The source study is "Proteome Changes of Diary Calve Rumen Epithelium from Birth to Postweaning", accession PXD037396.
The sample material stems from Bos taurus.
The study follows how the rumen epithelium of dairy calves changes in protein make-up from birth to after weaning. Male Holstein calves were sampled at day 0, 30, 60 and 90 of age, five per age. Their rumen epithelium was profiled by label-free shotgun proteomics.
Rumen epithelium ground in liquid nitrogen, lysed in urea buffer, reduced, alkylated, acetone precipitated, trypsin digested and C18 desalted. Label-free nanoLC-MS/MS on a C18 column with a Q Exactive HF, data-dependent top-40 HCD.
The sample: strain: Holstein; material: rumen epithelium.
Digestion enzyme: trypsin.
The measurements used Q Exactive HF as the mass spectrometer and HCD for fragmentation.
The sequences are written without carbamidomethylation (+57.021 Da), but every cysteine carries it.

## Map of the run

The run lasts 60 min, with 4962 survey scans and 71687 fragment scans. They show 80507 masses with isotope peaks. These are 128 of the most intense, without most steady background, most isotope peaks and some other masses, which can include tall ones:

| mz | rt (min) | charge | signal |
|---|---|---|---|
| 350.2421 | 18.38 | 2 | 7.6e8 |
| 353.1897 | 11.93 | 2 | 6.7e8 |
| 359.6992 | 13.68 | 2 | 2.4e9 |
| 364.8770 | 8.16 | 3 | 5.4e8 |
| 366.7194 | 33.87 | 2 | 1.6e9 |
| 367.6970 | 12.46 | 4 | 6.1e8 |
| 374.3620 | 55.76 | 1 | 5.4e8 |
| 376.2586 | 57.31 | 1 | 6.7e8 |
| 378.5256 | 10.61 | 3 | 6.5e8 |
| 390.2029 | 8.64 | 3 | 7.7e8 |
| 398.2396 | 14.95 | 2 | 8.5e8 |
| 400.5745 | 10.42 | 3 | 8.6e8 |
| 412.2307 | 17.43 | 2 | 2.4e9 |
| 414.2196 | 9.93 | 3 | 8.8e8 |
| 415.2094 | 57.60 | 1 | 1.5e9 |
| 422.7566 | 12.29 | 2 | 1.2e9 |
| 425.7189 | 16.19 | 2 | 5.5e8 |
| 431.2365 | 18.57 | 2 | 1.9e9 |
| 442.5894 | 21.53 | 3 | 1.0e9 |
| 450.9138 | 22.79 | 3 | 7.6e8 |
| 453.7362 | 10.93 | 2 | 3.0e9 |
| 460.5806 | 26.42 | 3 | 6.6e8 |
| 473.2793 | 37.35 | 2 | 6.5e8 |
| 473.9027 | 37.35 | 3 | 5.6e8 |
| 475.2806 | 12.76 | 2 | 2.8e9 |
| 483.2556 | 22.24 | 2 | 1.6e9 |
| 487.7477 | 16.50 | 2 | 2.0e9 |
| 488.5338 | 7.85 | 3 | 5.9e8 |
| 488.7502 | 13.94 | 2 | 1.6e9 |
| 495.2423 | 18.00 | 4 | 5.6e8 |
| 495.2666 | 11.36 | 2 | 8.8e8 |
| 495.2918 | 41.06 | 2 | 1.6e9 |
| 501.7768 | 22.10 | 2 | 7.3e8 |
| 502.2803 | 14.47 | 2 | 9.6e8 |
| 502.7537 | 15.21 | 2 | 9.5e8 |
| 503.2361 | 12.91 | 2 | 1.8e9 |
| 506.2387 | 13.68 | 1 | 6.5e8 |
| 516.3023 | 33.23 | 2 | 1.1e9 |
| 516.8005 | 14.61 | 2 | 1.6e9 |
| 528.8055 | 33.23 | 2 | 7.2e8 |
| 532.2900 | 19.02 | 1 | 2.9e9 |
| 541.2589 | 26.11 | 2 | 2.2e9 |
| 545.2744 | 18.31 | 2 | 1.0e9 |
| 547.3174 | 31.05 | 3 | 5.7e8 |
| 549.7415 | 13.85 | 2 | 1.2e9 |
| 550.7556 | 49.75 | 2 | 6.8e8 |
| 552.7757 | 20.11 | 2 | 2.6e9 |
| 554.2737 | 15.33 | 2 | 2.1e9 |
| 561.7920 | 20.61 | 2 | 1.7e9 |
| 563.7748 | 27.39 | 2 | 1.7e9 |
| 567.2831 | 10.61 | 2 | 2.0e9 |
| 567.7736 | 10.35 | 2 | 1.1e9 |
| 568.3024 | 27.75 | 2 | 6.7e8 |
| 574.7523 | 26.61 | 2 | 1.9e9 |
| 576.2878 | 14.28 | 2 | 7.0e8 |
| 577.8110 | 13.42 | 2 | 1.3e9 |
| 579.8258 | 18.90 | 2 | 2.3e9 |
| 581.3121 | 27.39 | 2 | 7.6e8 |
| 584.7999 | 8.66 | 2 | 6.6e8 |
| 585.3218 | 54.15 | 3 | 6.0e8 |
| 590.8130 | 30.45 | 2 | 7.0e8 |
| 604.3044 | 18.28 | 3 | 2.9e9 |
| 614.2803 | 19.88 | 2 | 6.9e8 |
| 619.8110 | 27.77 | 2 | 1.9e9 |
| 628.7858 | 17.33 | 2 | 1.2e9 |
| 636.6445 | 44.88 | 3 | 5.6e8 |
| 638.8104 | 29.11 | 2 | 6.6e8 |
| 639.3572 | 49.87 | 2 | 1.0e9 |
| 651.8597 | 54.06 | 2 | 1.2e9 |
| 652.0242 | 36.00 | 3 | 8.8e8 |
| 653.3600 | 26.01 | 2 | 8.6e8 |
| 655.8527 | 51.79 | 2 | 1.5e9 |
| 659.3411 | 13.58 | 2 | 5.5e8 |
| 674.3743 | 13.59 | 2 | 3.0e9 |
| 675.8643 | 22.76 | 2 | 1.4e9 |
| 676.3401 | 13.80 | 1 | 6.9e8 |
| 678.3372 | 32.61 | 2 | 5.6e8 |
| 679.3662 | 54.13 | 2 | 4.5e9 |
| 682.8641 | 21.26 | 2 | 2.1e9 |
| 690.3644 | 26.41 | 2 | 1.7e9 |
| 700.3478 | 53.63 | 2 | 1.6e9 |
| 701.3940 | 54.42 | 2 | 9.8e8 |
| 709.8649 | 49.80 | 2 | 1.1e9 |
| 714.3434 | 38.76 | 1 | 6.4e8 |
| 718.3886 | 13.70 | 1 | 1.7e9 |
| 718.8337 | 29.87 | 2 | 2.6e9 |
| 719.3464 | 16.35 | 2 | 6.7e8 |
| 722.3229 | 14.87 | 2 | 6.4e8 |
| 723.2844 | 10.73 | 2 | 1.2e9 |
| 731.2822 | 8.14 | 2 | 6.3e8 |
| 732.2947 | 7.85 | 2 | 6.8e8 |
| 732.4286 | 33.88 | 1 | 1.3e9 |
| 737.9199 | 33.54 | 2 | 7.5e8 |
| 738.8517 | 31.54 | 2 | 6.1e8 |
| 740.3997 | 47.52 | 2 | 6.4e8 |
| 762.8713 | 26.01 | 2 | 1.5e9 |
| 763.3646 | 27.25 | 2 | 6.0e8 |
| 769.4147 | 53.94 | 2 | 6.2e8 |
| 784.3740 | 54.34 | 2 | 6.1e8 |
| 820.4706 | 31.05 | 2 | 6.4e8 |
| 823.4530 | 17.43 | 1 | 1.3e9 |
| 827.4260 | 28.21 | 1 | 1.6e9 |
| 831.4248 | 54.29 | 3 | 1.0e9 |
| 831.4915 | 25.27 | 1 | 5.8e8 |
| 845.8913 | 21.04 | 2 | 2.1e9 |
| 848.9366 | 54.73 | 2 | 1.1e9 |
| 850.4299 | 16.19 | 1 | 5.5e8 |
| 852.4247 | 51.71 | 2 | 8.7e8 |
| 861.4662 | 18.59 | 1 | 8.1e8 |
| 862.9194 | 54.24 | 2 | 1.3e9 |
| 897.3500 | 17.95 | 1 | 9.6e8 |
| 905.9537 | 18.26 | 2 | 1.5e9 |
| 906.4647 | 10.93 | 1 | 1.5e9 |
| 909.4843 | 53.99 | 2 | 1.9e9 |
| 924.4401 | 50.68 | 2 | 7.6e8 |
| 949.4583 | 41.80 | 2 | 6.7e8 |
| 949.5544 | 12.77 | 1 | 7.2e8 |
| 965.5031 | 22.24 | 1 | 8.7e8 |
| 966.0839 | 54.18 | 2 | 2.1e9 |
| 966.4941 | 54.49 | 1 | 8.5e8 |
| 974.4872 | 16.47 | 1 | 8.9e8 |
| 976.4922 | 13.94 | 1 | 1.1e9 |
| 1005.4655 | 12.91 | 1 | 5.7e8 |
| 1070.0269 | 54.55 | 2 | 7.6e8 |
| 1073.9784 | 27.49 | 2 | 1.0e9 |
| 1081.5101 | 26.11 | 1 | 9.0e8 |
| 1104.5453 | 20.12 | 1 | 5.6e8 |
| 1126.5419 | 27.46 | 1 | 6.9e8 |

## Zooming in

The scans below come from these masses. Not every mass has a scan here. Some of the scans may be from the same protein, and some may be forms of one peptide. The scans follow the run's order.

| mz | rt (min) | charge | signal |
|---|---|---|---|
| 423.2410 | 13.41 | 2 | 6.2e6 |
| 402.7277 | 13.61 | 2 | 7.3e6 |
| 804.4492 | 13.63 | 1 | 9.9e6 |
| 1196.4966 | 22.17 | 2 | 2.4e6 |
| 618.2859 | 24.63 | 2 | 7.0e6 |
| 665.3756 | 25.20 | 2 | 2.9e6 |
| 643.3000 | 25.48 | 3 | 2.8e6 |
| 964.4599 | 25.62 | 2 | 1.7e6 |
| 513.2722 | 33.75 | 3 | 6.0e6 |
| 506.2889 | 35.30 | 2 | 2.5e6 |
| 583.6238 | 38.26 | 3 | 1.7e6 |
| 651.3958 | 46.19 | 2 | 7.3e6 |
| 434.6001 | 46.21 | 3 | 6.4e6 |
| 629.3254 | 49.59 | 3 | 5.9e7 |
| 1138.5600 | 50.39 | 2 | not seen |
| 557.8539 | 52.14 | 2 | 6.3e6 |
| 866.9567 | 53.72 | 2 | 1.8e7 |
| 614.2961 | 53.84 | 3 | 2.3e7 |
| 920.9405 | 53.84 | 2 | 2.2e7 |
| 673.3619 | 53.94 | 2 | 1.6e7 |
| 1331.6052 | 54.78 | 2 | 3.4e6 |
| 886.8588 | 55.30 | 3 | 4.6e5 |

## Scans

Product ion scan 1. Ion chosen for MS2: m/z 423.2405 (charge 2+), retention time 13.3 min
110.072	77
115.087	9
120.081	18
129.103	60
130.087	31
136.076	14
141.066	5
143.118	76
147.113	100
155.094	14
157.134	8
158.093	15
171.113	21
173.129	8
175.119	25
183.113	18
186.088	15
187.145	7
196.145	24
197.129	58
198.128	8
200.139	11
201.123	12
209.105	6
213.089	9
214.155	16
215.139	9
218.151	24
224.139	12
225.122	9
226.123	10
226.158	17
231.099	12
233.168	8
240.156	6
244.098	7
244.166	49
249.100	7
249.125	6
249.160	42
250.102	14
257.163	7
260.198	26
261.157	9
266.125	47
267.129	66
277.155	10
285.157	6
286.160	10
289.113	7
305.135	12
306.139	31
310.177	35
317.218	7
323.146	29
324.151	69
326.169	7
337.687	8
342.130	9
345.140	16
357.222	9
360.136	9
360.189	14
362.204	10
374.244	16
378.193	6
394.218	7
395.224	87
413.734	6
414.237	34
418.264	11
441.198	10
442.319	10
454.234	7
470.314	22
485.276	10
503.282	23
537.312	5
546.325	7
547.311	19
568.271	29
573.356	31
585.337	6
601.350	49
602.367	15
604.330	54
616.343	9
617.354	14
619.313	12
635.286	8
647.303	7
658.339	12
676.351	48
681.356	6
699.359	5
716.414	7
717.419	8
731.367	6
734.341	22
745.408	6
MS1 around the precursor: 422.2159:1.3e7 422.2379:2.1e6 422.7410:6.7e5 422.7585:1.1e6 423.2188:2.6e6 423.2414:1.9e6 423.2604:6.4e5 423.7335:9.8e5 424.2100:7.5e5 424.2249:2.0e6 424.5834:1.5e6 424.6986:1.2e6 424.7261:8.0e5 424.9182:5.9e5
Fragment matches:
m/z 147.113: y1
m/z 129.103: y1-H2O
m/z 604.330: y5
m/z 414.237: precursor-H2O++
m/z 130.087: y1-NH3
m/z 568.271: b5-H2O
m/z 260.198: y2
m/z 503.282: y4
m/z 214.155: a2
m/z 374.244: y3
m/z 224.139: b2-H2O
m/z 485.276: y4-H2O
m/z 225.122: b2-NH3
m/z 717.419: y6
m/z 454.234: b4-H2O
m/z 326.169: b3-NH3
m/z 681.356: b6-H2O
m/z 699.359: b6
Best hit: QLTENLK
Posterior probability: 99%
From: CD109 antigen (CD109, A0A3Q1M6A2)

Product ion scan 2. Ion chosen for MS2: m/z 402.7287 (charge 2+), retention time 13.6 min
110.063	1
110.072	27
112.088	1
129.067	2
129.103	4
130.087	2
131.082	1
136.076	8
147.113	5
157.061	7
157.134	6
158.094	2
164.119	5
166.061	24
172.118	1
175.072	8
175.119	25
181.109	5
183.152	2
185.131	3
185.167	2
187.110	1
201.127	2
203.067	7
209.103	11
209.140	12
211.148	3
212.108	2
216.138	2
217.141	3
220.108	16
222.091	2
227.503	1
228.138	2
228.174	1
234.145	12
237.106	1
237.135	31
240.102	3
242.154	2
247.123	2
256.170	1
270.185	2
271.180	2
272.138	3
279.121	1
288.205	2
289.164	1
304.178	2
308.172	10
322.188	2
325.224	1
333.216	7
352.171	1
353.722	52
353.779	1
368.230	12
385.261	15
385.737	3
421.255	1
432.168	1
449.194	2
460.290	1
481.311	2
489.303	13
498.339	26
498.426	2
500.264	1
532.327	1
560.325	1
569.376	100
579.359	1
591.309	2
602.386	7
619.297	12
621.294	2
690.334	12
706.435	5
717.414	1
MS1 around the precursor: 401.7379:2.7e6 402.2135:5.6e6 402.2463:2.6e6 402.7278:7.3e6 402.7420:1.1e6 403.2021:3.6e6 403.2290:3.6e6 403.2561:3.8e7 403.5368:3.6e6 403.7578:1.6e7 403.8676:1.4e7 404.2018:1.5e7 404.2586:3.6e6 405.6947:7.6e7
Fragment matches:
m/z 489.303: y5
m/z 234.145: y2
m/z 175.072: a2
m/z 203.067: b2
m/z 602.386: y6
m/z 333.216: y3
m/z 147.113: y1
m/z 129.103: y1-H2O
m/z 130.087: y1-NH3
m/z 717.414: y7
Best hit: SDLGVVSK
Posterior probability: 90%
From: CD109 antigen (CD109, A0A3Q1M6A2)
Likely also present: VHAIPLR, 2+, precursor 403.26. Ions: y1 175.119, b2 237.135, y2 288.205, b3 308.172, b4 421.255, y4 498.339, y5 569.376, y6 706.435

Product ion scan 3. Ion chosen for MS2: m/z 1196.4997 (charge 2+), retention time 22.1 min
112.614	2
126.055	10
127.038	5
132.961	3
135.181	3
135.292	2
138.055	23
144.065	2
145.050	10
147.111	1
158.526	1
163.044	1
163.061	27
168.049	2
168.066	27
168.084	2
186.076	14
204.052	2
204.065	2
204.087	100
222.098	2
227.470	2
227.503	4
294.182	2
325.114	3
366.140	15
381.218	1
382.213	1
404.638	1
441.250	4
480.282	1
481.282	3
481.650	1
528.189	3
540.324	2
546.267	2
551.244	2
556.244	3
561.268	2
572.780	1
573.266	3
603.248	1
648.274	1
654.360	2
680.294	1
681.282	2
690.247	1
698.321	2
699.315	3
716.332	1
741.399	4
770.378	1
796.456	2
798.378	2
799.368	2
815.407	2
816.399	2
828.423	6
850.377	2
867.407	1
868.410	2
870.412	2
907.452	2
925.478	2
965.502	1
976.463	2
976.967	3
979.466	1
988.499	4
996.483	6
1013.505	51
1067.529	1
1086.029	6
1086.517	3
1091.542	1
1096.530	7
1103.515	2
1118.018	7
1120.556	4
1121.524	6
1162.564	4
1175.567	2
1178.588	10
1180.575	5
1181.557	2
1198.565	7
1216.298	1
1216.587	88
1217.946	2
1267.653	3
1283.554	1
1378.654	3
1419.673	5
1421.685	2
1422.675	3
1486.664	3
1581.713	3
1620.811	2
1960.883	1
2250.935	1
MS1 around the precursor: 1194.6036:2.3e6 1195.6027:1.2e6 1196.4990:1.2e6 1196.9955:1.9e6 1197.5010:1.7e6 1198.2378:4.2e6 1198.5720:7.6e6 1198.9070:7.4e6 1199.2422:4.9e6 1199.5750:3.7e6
Fragment matches:
m/z 204.087: ox HexNAc
m/z 1216.587: Y1
m/z 1013.505: Y0
m/z 168.066: ox HexNAc-2H2O
m/z 138.055: ox HexNAc fragment
m/z 366.140: ox HexHexNAc
m/z 186.076: ox HexNAc-H2O
m/z 828.423: y7
m/z 1419.673: Y2
m/z 441.250: y3
m/z 741.399: y6
m/z 573.266: b6
m/z 528.189: ox Hex2HexNAc
m/z 556.244: b6-NH3
m/z 1581.713: Y3
m/z 144.065: ox HexNAc fragment
m/z 294.182: y2
m/z 654.360: y5
m/z 540.324: y4
m/z 850.377: b8-NH3
m/z 867.407: b8
m/z 147.111: y1
Best hit: N(HexNAc2Hex6)ASSNVFFK
Posterior probability: 90%
From: CD109 antigen (CD109, A0A3Q1M6A2)

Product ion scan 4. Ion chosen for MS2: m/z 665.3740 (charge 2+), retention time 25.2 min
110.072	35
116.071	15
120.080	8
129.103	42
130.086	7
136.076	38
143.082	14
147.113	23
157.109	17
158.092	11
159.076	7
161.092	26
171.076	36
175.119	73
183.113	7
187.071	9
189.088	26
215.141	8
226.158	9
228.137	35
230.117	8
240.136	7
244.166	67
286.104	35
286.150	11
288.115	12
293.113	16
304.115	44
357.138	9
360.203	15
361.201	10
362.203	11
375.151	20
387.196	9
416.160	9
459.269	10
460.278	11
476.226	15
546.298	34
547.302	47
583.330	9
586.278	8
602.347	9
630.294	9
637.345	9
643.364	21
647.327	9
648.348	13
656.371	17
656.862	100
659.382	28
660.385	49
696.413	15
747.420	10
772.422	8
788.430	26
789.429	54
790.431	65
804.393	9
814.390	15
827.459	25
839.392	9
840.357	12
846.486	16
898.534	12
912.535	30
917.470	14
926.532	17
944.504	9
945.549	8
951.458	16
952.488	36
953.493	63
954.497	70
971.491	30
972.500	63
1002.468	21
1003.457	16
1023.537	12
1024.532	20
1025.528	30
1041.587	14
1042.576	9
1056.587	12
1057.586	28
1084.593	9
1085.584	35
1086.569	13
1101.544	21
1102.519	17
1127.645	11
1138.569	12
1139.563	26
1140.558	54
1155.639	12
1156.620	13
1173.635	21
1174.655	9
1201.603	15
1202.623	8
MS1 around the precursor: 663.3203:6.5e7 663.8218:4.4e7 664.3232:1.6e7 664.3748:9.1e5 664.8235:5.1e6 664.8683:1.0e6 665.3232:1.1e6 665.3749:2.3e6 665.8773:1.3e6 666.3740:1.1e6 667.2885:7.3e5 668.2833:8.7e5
Fragment matches:
m/z 656.862: precursor-NH3++
m/z 175.119: y1
m/z 827.459: b7
m/z 1173.635: y10
m/z 926.532: b8
m/z 157.109: y1-H2O
m/z 656.371: precursor-H2O++
m/z 846.486: y7
m/z 696.413: b6
m/z 1041.587: y9-H2O
m/z 1156.620: y10-NH3
m/z 898.534: a8
m/z 1155.639: b10
m/z 286.150: y2-NH3
m/z 158.092: y1-NH3
m/z 747.420: y6
m/z 387.196: y3-NH3
m/z 1042.576: y9-NH3
m/z 583.330: b5
m/z 945.549: y8
Best hit: RNNVVLMVTQR
Posterior probability: 99%
From: CD109 antigen (CD109, A0A3Q1M6A2)

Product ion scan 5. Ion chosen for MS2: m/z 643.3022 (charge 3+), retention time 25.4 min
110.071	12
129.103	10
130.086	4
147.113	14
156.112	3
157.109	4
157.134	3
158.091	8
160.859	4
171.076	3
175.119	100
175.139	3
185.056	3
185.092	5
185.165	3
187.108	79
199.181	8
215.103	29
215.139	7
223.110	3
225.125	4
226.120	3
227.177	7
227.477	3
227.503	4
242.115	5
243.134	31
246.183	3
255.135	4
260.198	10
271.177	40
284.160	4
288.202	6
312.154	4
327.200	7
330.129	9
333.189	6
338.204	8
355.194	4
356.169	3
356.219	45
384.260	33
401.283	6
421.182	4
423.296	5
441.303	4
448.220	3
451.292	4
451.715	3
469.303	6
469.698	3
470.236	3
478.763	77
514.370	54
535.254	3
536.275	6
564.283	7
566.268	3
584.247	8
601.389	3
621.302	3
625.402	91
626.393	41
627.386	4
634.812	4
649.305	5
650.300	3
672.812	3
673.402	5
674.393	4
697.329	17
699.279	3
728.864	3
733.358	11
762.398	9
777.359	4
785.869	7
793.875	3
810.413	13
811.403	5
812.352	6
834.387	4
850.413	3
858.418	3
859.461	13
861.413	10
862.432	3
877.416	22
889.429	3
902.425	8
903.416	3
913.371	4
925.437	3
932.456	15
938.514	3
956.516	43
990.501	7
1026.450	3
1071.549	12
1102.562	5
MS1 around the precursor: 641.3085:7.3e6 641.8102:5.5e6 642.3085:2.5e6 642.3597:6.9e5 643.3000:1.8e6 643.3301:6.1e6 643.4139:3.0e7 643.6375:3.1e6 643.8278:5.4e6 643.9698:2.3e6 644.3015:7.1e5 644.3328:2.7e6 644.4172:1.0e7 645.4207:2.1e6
Fragment matches:
m/z 175.119: y1
m/z 877.416: y7
m/z 697.329: b12++
m/z 110.071: imm(H)
m/z 762.398: y6
m/z 158.091: y1-NH3
m/z 990.501: y8
m/z 564.283: y9++
m/z 785.869: y13++
m/z 649.305: y5
m/z 157.109: y1-H2O
m/z 777.359: y13-NH3++
m/z 621.302: y10++
m/z 469.698: b8++
m/z 171.076: b3-NH3++
Best hit: DNKDDVNHLDLNVCTR
Posterior probability: 99%
From: CD109 antigen (CD109, A0A3Q1M6A2)

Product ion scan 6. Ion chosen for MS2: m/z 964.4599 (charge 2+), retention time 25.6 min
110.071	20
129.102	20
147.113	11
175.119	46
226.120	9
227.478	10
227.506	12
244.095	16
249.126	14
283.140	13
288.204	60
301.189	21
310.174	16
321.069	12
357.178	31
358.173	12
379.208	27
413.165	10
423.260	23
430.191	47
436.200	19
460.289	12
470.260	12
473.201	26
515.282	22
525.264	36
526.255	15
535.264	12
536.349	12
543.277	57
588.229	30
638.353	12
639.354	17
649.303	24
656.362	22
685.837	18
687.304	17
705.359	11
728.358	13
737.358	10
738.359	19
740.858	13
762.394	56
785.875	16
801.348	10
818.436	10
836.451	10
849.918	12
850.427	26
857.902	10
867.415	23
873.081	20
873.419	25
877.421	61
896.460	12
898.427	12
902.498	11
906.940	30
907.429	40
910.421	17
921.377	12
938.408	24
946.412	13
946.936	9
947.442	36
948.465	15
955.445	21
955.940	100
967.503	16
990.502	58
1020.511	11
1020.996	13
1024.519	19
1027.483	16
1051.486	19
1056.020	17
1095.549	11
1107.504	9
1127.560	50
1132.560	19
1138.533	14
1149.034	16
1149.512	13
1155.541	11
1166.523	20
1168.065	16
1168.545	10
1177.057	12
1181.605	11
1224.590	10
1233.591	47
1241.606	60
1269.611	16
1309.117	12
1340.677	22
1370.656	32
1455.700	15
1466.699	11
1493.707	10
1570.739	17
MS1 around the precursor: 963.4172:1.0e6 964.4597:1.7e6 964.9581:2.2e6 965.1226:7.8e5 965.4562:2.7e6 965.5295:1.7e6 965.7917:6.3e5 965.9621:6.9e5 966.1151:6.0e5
The same neutral mass as scan 5, in a different charge state and at about the same time. Recurring here: scan 5's y1, y5, y6, y7, y8 and y13++.
Fragment matches:
m/z 955.940: precursor-NH3++
m/z 877.421: y7
m/z 1241.606: y10
m/z 990.502: y8
m/z 762.394: y6
m/z 1127.560: y9
m/z 175.119: y1
m/z 906.940: y15++
m/z 588.229: b5
m/z 473.201: b4
m/z 649.303: y5
m/z 938.408: b8
m/z 1340.677: y11
m/z 955.445: precursor-H2O++
m/z 1166.523: b10
m/z 110.071: imm(H)
m/z 1051.486: b9
m/z 436.200: y3
m/z 687.304: b6
m/z 1570.739: y13
m/z 785.875: y13++
m/z 1455.700: y12
m/z 728.358: y12++
m/z 898.427: y15-NH3++
m/z 535.264: y4
m/z 849.918: y14++
m/z 921.377: b8-NH3
m/z 358.173: b3
m/z 801.348: b7
m/z 1224.590: y10-NH3
Best hit: DNKDDVNHLDLNVCTR
Posterior probability: 90%
From: CD109 antigen (CD109, A0A3Q1M6A2)

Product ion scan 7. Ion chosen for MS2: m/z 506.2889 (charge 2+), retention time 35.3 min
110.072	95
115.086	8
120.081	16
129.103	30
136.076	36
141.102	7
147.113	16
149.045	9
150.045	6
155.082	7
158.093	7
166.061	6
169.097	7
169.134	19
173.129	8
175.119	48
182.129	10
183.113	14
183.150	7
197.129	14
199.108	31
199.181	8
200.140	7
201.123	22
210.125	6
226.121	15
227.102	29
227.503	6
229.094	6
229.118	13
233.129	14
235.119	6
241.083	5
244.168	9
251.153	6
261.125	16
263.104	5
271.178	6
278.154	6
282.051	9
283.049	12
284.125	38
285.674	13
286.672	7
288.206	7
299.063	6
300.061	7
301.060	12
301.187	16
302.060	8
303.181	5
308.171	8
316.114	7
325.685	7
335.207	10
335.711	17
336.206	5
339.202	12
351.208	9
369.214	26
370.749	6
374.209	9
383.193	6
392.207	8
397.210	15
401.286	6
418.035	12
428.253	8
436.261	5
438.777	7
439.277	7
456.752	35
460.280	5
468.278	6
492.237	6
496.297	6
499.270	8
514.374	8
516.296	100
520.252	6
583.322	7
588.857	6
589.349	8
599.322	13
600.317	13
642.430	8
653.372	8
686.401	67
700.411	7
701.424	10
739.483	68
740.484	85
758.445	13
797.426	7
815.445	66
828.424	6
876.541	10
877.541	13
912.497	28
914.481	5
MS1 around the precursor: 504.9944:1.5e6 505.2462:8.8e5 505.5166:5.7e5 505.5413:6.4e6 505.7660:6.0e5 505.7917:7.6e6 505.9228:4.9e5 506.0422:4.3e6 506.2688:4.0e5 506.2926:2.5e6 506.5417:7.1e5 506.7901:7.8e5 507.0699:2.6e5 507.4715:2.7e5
Fragment matches:
m/z 516.296: y4
m/z 686.401: y6
m/z 815.445: y7
m/z 175.119: y1
m/z 284.125: internal PEG
m/z 456.752: y8++
m/z 912.497: y8
m/z 169.134: a2
m/z 397.210: internal PEGI
m/z 197.129: b2
m/z 499.270: y4-NH3
m/z 158.093: y1-NH3
m/z 383.193: b4
Best hit: VPEGIPIMR
Posterior probability: 99%
From: CD109 antigen (CD109, A0A3Q1M6A2)
Likely also present: QVKPYVEEGLHPQIIIR, 4+, precursor 505.54. Ions: y3 401.286, y4 514.374, y5 642.430, y6 739.483, y7 876.541

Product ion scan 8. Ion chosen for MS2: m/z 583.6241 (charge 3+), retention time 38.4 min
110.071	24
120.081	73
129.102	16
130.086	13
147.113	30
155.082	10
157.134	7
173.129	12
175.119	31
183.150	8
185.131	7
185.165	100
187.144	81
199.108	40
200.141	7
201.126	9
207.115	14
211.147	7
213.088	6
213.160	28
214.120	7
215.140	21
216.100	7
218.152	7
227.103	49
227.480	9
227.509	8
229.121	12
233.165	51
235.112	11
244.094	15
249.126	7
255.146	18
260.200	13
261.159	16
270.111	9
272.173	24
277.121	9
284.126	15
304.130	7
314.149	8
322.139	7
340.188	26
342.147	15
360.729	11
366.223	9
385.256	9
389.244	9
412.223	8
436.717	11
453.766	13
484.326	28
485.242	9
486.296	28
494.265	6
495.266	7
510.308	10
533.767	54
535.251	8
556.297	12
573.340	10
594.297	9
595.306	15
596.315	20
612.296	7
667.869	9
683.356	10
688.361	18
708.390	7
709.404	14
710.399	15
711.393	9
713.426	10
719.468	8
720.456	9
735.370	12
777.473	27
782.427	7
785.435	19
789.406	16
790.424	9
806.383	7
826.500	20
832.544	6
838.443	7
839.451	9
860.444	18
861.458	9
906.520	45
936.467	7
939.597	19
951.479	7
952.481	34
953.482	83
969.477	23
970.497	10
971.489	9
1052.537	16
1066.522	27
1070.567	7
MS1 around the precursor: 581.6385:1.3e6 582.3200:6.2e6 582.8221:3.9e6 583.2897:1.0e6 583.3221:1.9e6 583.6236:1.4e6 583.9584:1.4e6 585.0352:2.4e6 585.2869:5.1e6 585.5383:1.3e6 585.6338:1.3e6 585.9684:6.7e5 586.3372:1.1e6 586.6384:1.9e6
Fragment matches:
m/z 187.144: a2
m/z 120.081: imm(F)
m/z 533.767: y10++
m/z 175.119: y1
m/z 1066.522: y10
m/z 110.071: imm(H)
m/z 969.477: y9
m/z 215.140: b2
m/z 735.370: y7
m/z 436.717: y8++
m/z 485.242: y9++
m/z 535.251: y5
m/z 304.130: internal SFS-H2O
m/z 951.479: y9-H2O
m/z 322.139: internal SFS
m/z 216.100: y4-NH3++
Best hit: TLSFSFPPHTVSGSER
Posterior probability: 90%
From: CD109 antigen (CD109, A0A3Q1M6A2)

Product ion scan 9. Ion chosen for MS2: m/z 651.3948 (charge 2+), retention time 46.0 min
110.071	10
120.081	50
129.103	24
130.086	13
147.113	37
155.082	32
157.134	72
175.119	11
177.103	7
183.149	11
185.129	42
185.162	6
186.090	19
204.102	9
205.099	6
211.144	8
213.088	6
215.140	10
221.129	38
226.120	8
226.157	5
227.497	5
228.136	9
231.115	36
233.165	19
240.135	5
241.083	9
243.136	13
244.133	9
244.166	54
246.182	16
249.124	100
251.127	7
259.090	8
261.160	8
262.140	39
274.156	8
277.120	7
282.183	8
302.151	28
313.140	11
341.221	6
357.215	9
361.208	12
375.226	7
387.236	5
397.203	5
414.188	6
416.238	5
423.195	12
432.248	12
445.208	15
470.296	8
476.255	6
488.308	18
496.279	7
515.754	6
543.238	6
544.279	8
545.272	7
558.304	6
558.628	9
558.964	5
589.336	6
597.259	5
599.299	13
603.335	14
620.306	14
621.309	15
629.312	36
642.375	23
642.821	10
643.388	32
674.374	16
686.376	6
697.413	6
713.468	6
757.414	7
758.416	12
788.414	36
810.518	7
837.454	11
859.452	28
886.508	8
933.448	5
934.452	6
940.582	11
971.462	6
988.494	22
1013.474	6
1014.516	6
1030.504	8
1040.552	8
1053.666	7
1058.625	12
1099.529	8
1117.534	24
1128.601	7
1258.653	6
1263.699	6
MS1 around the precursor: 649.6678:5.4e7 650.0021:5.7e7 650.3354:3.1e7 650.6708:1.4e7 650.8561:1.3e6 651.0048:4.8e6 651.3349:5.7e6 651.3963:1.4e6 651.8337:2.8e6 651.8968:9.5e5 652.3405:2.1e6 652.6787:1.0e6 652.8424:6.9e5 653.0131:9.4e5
Fragment matches:
m/z 249.124: b2
m/z 244.166: y2
m/z 120.081: imm(F)
m/z 221.129: a2
m/z 147.113: y1
m/z 231.115: b2-H2O
m/z 129.103: y1-H2O
m/z 130.086: y1-NH3
m/z 1058.625: b9
m/z 940.582: y8
m/z 357.215: internal IKD
m/z 470.296: internal LIKD
m/z 1053.666: y9
m/z 713.468: y6
m/z 341.221: internal LNI
m/z 589.336: b5
m/z 476.255: b4
m/z 226.157: y2-H2O
Best hit: TFLNILIKDPK
Posterior probability: 99%
From: CD109 antigen (CD109, A0A3Q1M6A2)

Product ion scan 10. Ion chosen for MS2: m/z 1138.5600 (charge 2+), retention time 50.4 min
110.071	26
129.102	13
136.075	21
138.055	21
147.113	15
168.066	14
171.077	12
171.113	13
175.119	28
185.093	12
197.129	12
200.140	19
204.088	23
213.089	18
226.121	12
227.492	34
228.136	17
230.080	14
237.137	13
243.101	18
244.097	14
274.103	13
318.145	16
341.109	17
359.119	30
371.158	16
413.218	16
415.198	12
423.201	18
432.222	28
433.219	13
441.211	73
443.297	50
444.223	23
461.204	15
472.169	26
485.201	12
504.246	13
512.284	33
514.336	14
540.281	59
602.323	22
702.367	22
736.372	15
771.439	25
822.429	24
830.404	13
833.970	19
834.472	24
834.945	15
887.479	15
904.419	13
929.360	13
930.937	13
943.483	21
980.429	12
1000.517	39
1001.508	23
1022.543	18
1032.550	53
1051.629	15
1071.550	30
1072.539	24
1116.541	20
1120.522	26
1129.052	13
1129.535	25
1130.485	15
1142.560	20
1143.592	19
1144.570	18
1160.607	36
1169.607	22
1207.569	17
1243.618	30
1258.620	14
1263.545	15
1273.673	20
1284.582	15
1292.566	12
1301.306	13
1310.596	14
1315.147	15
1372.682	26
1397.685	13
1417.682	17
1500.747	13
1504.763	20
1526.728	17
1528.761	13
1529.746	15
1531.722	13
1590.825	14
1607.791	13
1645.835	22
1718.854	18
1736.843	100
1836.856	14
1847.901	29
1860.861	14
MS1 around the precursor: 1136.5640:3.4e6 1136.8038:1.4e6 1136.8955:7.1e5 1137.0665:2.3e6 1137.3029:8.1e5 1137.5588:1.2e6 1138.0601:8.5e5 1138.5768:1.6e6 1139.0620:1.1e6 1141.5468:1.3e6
Fragment matches:
m/z 1736.843: y15
m/z 441.211: b4
m/z 540.281: b5
m/z 1160.607: b11-NH3
m/z 512.284: a5
m/z 110.071: imm(H)
m/z 702.367: b13-H2O++
m/z 1273.673: b12-NH3
m/z 1718.854: y15-H2O
m/z 423.201: b4-H2O
m/z 1526.728: y13
m/z 413.218: a4
m/z 1284.582: y11
m/z 147.113: y1
m/z 1836.856: b17-NH3
m/z 129.102: y1-H2O
m/z 1397.685: y12
m/z 185.093: b2-H2O
Best hit: TTTHVPLELGQIMDSETFEK
Posterior probability: 90%
From: CAAX prenyl protease (ZMPSTE24, E1BMF2)

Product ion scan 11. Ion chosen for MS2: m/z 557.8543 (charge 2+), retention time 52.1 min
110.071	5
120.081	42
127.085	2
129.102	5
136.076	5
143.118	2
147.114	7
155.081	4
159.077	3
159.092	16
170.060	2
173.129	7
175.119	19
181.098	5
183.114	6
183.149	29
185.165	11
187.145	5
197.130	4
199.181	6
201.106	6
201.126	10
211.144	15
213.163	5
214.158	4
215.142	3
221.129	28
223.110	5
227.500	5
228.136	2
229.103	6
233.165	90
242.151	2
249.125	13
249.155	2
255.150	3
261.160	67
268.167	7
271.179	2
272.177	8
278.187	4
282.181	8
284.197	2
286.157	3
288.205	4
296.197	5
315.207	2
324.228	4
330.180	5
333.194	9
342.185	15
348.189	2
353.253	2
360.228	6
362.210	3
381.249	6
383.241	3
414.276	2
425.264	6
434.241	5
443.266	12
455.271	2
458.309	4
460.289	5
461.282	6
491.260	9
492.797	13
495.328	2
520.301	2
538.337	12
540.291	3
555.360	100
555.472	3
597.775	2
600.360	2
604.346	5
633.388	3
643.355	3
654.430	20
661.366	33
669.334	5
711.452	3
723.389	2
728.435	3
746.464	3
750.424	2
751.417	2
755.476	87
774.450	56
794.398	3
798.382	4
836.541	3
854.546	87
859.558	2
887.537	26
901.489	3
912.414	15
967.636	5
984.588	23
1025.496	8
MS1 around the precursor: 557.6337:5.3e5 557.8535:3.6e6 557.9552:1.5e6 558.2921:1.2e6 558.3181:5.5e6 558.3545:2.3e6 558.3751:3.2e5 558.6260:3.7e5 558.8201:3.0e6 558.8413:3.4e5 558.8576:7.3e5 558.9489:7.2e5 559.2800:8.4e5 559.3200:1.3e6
Fragment matches:
m/z 555.360: y5
m/z 233.165: a2
m/z 854.546: y8
m/z 755.476: y7
m/z 261.160: b2
m/z 120.081: imm(F)
m/z 654.430: y6
m/z 175.119: y1
m/z 443.266: b4-H2O
m/z 538.337: y5-NH3
m/z 268.167: internal PGI
m/z 360.228: b3
m/z 381.249: internal PGII
m/z 461.282: b4
m/z 967.636: y9
m/z 458.309: y4
m/z 288.205: y2
m/z 197.130: internal VP
m/z 155.081: internal PG
m/z 278.187: y5++
m/z 836.541: y8-H2O
m/z 127.085: internal PG-CO
m/z 284.197: internal GII
m/z 271.179: y2-NH3
Best hit: FLVTVPGIIR
Posterior probability: 99%
From: CD109 antigen (CD109, A0A3Q1M6A2)

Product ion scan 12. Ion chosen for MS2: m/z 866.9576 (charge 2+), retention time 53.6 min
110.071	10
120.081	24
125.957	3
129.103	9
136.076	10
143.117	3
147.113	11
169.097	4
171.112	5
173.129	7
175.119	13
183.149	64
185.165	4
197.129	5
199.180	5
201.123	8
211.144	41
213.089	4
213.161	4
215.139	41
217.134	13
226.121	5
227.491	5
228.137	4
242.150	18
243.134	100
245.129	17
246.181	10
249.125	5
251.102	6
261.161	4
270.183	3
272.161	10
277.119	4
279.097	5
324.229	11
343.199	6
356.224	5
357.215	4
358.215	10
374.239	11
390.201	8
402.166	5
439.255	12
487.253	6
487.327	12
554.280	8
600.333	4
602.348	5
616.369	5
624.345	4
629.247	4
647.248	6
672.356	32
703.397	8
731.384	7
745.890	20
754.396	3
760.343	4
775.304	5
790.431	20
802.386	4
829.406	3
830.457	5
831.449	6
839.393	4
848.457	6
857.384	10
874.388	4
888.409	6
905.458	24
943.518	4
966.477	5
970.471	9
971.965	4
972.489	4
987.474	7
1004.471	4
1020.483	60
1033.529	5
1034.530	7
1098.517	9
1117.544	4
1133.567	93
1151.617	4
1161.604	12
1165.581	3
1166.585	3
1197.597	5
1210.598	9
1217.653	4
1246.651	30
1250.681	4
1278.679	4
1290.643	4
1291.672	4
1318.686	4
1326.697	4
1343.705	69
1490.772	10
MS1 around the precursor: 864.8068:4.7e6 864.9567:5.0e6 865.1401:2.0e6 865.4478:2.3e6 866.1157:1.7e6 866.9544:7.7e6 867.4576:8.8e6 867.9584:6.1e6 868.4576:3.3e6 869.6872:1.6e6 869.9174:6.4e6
Fragment matches:
m/z 243.134: b2
m/z 1133.567: y10
m/z 1343.705: y12
m/z 183.149: internal PI-CO
m/z 1020.483: y9
m/z 211.144: internal PI
m/z 215.139: a2
m/z 672.356: y12++
m/z 1246.651: y11
m/z 120.081: imm(F)
m/z 905.458: y8
m/z 745.890: y13++
m/z 790.431: y7
m/z 242.150: internal LQ
m/z 245.129: internal FP
m/z 217.134: internal FP-CO
m/z 487.327: y4
m/z 439.255: internal PILD
m/z 147.113: y1
m/z 324.229: internal PIL
m/z 374.239: y3
m/z 246.181: y2
m/z 1490.772: y13
m/z 358.215: internal FPI
m/z 129.103: y1-H2O
m/z 703.397: y6
m/z 554.280: internal PILDD
m/z 390.201: b3
m/z 487.253: b4
m/z 249.125: internal EF-CO
m/z 616.369: y5
m/z 357.215: y3-NH3
m/z 1117.544: b10
m/z 600.333: b5
m/z 277.119: internal EF
Best hit: IEFPILDDSSELQVK
Posterior probability: 99%
From: CD109 antigen (CD109, A0A3Q1M6A2)

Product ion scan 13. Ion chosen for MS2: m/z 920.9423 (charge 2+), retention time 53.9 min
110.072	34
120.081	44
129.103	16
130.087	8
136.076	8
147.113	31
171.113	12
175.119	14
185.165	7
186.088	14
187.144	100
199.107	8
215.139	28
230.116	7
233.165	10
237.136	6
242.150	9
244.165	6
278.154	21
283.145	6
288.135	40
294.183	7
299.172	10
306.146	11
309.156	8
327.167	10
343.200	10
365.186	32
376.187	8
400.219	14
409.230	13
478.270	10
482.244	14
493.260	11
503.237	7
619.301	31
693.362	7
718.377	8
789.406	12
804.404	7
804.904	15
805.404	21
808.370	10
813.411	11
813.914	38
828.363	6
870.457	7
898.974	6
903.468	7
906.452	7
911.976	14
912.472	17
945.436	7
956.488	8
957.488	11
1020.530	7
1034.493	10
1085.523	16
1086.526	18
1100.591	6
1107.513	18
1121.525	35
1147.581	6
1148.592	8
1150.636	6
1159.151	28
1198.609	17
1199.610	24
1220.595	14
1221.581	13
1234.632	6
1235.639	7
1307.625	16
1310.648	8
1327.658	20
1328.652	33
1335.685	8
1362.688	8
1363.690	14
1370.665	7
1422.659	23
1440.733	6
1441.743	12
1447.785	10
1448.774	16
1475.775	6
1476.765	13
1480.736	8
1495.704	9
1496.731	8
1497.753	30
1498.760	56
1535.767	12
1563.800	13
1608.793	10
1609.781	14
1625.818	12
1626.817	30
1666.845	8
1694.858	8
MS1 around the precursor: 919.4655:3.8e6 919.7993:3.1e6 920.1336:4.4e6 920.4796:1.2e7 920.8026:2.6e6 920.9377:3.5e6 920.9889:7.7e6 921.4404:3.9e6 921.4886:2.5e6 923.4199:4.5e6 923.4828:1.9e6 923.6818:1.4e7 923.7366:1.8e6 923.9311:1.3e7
Fragment matches:
m/z 120.081: imm(F)
m/z 288.135: b3-H2O
m/z 1121.525: y10
m/z 110.072: imm(H)
m/z 619.301: y5
m/z 147.113: y1
m/z 1422.659: y13
m/z 278.154: a3
m/z 1307.625: y12
m/z 129.103: y1-H2O
m/z 482.244: y4
m/z 1220.595: y11
m/z 789.406: y7
m/z 306.146: b3
m/z 1034.493: y9
m/z 376.187: internal FLD
m/z 130.087: y1-NH3
m/z 718.377: y6
m/z 294.183: y2
Best hit: ASFLDSVSNMAVHGMFK
Posterior probability: 99%
From: CD109 antigen (CD109, A0A3Q1M6A2)

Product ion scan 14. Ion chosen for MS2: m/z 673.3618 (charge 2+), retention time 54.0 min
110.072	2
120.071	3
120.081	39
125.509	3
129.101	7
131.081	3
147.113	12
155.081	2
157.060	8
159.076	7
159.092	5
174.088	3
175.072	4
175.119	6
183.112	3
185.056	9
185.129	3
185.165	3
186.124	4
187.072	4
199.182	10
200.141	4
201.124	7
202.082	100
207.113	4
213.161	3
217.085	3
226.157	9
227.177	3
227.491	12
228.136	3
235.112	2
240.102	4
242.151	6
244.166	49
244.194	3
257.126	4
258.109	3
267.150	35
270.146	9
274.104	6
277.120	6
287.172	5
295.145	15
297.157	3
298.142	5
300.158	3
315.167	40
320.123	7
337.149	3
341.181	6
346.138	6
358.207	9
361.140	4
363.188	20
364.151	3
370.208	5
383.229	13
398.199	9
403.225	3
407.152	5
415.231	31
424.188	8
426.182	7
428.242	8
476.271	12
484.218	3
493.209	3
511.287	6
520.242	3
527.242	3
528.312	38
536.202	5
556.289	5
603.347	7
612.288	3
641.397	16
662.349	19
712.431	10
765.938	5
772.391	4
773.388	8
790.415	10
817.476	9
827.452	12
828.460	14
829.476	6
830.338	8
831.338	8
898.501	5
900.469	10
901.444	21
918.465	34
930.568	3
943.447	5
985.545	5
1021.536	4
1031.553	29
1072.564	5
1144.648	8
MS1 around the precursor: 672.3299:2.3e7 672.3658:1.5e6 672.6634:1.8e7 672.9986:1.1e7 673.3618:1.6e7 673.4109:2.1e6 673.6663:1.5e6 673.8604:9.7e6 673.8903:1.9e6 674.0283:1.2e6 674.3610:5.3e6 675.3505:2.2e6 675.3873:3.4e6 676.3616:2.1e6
Fragment matches:
m/z 202.082: b2
m/z 315.167: b3
m/z 918.465: y7
m/z 1031.553: y8
m/z 901.444: y7-NH3
m/z 363.188: y3
m/z 662.349: y5
m/z 476.271: y4
m/z 147.113: y1
m/z 900.469: y7-H2O
m/z 790.415: y6
m/z 185.056: b2-NH3
m/z 773.388: y6-NH3
m/z 1144.648: y9
m/z 129.101: y1-H2O
m/z 287.172: a3
m/z 370.208: internal IQQ
m/z 556.289: internal IQQW
m/z 159.092: imm(W)
m/z 298.142: b3-NH3
m/z 772.391: y6-H2O
m/z 297.157: b3-H2O
m/z 174.088: a2
Best hit: SNLIQQWLSEK
Posterior probability: 99%
From: CD109 antigen (CD109, A0A3Q1M6A2)

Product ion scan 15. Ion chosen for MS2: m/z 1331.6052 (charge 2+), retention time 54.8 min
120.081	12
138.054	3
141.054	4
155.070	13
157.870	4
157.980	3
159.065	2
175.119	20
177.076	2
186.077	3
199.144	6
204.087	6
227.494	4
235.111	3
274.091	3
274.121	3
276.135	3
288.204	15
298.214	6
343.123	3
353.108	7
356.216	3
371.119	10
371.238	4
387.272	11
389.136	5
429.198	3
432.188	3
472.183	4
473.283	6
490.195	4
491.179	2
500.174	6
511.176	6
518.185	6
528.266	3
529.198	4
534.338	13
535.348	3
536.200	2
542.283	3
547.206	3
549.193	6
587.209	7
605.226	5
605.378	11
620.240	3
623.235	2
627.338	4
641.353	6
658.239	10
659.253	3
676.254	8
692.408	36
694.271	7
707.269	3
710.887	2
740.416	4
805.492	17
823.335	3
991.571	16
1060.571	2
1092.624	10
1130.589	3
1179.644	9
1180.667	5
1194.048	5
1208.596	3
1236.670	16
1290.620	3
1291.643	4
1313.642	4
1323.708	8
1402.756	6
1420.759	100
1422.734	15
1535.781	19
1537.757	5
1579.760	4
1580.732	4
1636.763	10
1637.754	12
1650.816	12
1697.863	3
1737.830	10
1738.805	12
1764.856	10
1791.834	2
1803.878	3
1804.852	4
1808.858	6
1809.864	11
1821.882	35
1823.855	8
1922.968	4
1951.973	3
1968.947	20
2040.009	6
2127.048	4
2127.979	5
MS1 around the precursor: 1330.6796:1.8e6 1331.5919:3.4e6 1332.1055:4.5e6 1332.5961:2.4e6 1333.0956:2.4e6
Fragment matches:
m/z 1420.759: y13
m/z 692.408: y6
m/z 1821.882: y17
m/z 175.119: y1
m/z 1968.947: y18
m/z 1535.781: y14
m/z 805.492: y7
m/z 1236.670: y11
m/z 991.571: y8
m/z 288.204: y2
m/z 534.338: y4
m/z 1650.816: y15
m/z 120.081: imm(F)
m/z 605.378: y5
m/z 387.272: y3
m/z 1092.624: y9
m/z 371.119: b4-H2O
m/z 1764.856: y16
m/z 1179.644: y10
m/z 1323.708: y12
m/z 676.254: b7-H2O
m/z 694.271: b7
m/z 2040.009: y19
m/z 518.185: b5-H2O
m/z 1402.756: y13-H2O
m/z 389.136: b4
m/z 605.226: b6-H2O
m/z 2127.048: y20
m/z 1804.852: y17-NH3
m/z 823.335: b8-H2O
m/z 432.188: internal GSTW
m/z 276.135: internal AFG
m/z 1803.878: y17-H2O
m/z 623.235: b6
m/z 536.200: b5
m/z 710.887: y13++
Best hit: EDGSFSAFGNDDPSGSTWLSAFVLR
Posterior probability: 99%
From: CD109 antigen (CD109, A0A3Q1M6A2)

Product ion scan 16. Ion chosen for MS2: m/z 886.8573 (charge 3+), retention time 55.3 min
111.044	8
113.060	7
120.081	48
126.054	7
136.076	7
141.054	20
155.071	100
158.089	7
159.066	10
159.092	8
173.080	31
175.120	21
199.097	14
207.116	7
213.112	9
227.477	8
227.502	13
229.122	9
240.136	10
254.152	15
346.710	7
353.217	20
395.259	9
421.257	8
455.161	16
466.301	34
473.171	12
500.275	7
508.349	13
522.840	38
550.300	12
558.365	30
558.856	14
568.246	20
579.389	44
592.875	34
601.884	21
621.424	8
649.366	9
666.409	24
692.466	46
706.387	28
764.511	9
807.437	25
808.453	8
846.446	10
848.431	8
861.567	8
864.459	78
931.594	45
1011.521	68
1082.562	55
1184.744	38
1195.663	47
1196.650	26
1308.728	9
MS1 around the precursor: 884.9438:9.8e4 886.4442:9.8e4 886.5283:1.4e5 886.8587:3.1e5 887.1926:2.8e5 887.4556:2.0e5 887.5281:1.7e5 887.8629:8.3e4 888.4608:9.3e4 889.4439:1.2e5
Fragment matches:
m/z 864.459: y8
m/z 1011.521: y9
m/z 1082.562: y10
m/z 120.081: imm(F)
m/z 1195.663: y11
m/z 692.466: b7
m/z 931.594: b10
m/z 579.389: b6
m/z 1184.744: b13-H2O
m/z 466.301: b5
m/z 706.387: y6
m/z 807.437: y7
m/z 175.120: y1
m/z 353.217: b4
m/z 508.349: internal PALLL
m/z 550.300: y4
m/z 240.136: b3
m/z 846.446: y8-H2O
m/z 1308.728: y12
m/z 649.366: y5
m/z 421.257: y3
Best hit: APALLLIPAALASFILAFGTGVEFVR at M+1
Posterior probability: 99%
From: Nurim (NRM, Q32LM8)

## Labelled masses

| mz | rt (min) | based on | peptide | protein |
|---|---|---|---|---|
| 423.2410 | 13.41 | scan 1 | QLTENLK | CD109 |
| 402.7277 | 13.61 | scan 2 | SDLGVVSK | CD109 |
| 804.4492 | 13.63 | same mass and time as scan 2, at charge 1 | SDLGVVSK | CD109 |
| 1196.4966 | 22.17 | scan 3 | N(HexNAc2Hex6)ASSNVFFK | CD109 |
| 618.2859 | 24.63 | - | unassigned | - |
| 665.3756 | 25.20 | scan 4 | RNNVVLMVTQR | CD109 |
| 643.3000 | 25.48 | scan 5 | DNKDDVNHLDLNVCTR | CD109 |
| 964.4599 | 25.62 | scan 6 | DNKDDVNHLDLNVCTR | CD109 |
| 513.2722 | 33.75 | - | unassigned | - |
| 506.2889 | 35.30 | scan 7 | VPEGIPIMR | CD109 |
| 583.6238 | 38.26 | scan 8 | TLSFSFPPHTVSGSER | CD109 |
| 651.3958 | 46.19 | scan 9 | TFLNILIKDPK | CD109 |
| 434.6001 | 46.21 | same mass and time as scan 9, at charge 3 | TFLNILIKDPK | CD109 |
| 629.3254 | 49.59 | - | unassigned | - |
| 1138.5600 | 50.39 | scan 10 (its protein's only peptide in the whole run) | TTTHVPLELGQIMDSETFEK | ZMPSTE24 (rests on one peptide) |
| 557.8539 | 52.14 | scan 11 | FLVTVPGIIR | CD109 |
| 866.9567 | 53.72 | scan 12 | IEFPILDDSSELQVK | CD109 |
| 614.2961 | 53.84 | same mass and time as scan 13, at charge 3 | ASFLDSVSNMAVHGMFK | CD109 |
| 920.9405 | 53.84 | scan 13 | ASFLDSVSNMAVHGMFK | CD109 |
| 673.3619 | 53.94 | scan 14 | SNLIQQWLSEK | CD109 |
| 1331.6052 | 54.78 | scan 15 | EDGSFSAFGNDDPSGSTWLSAFVLR | CD109 |
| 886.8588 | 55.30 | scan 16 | APALLLIPAALASFILAFGTGVEFVR at M+1 | NRM |

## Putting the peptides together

- Scans 1, 2, 3, 4, 5, 6, 7, 8, 9, 11, 12, 13, 14 and 15: 13 peptides of CD109 antigen (CD109, A0A3Q1M6A2). These scans cover residues 28-37, 162-191, 337-345, 386-396, 430-461, 879-894, 944-950, 970-994, 1158-1166 and 1289-1304 of its 1445 residues.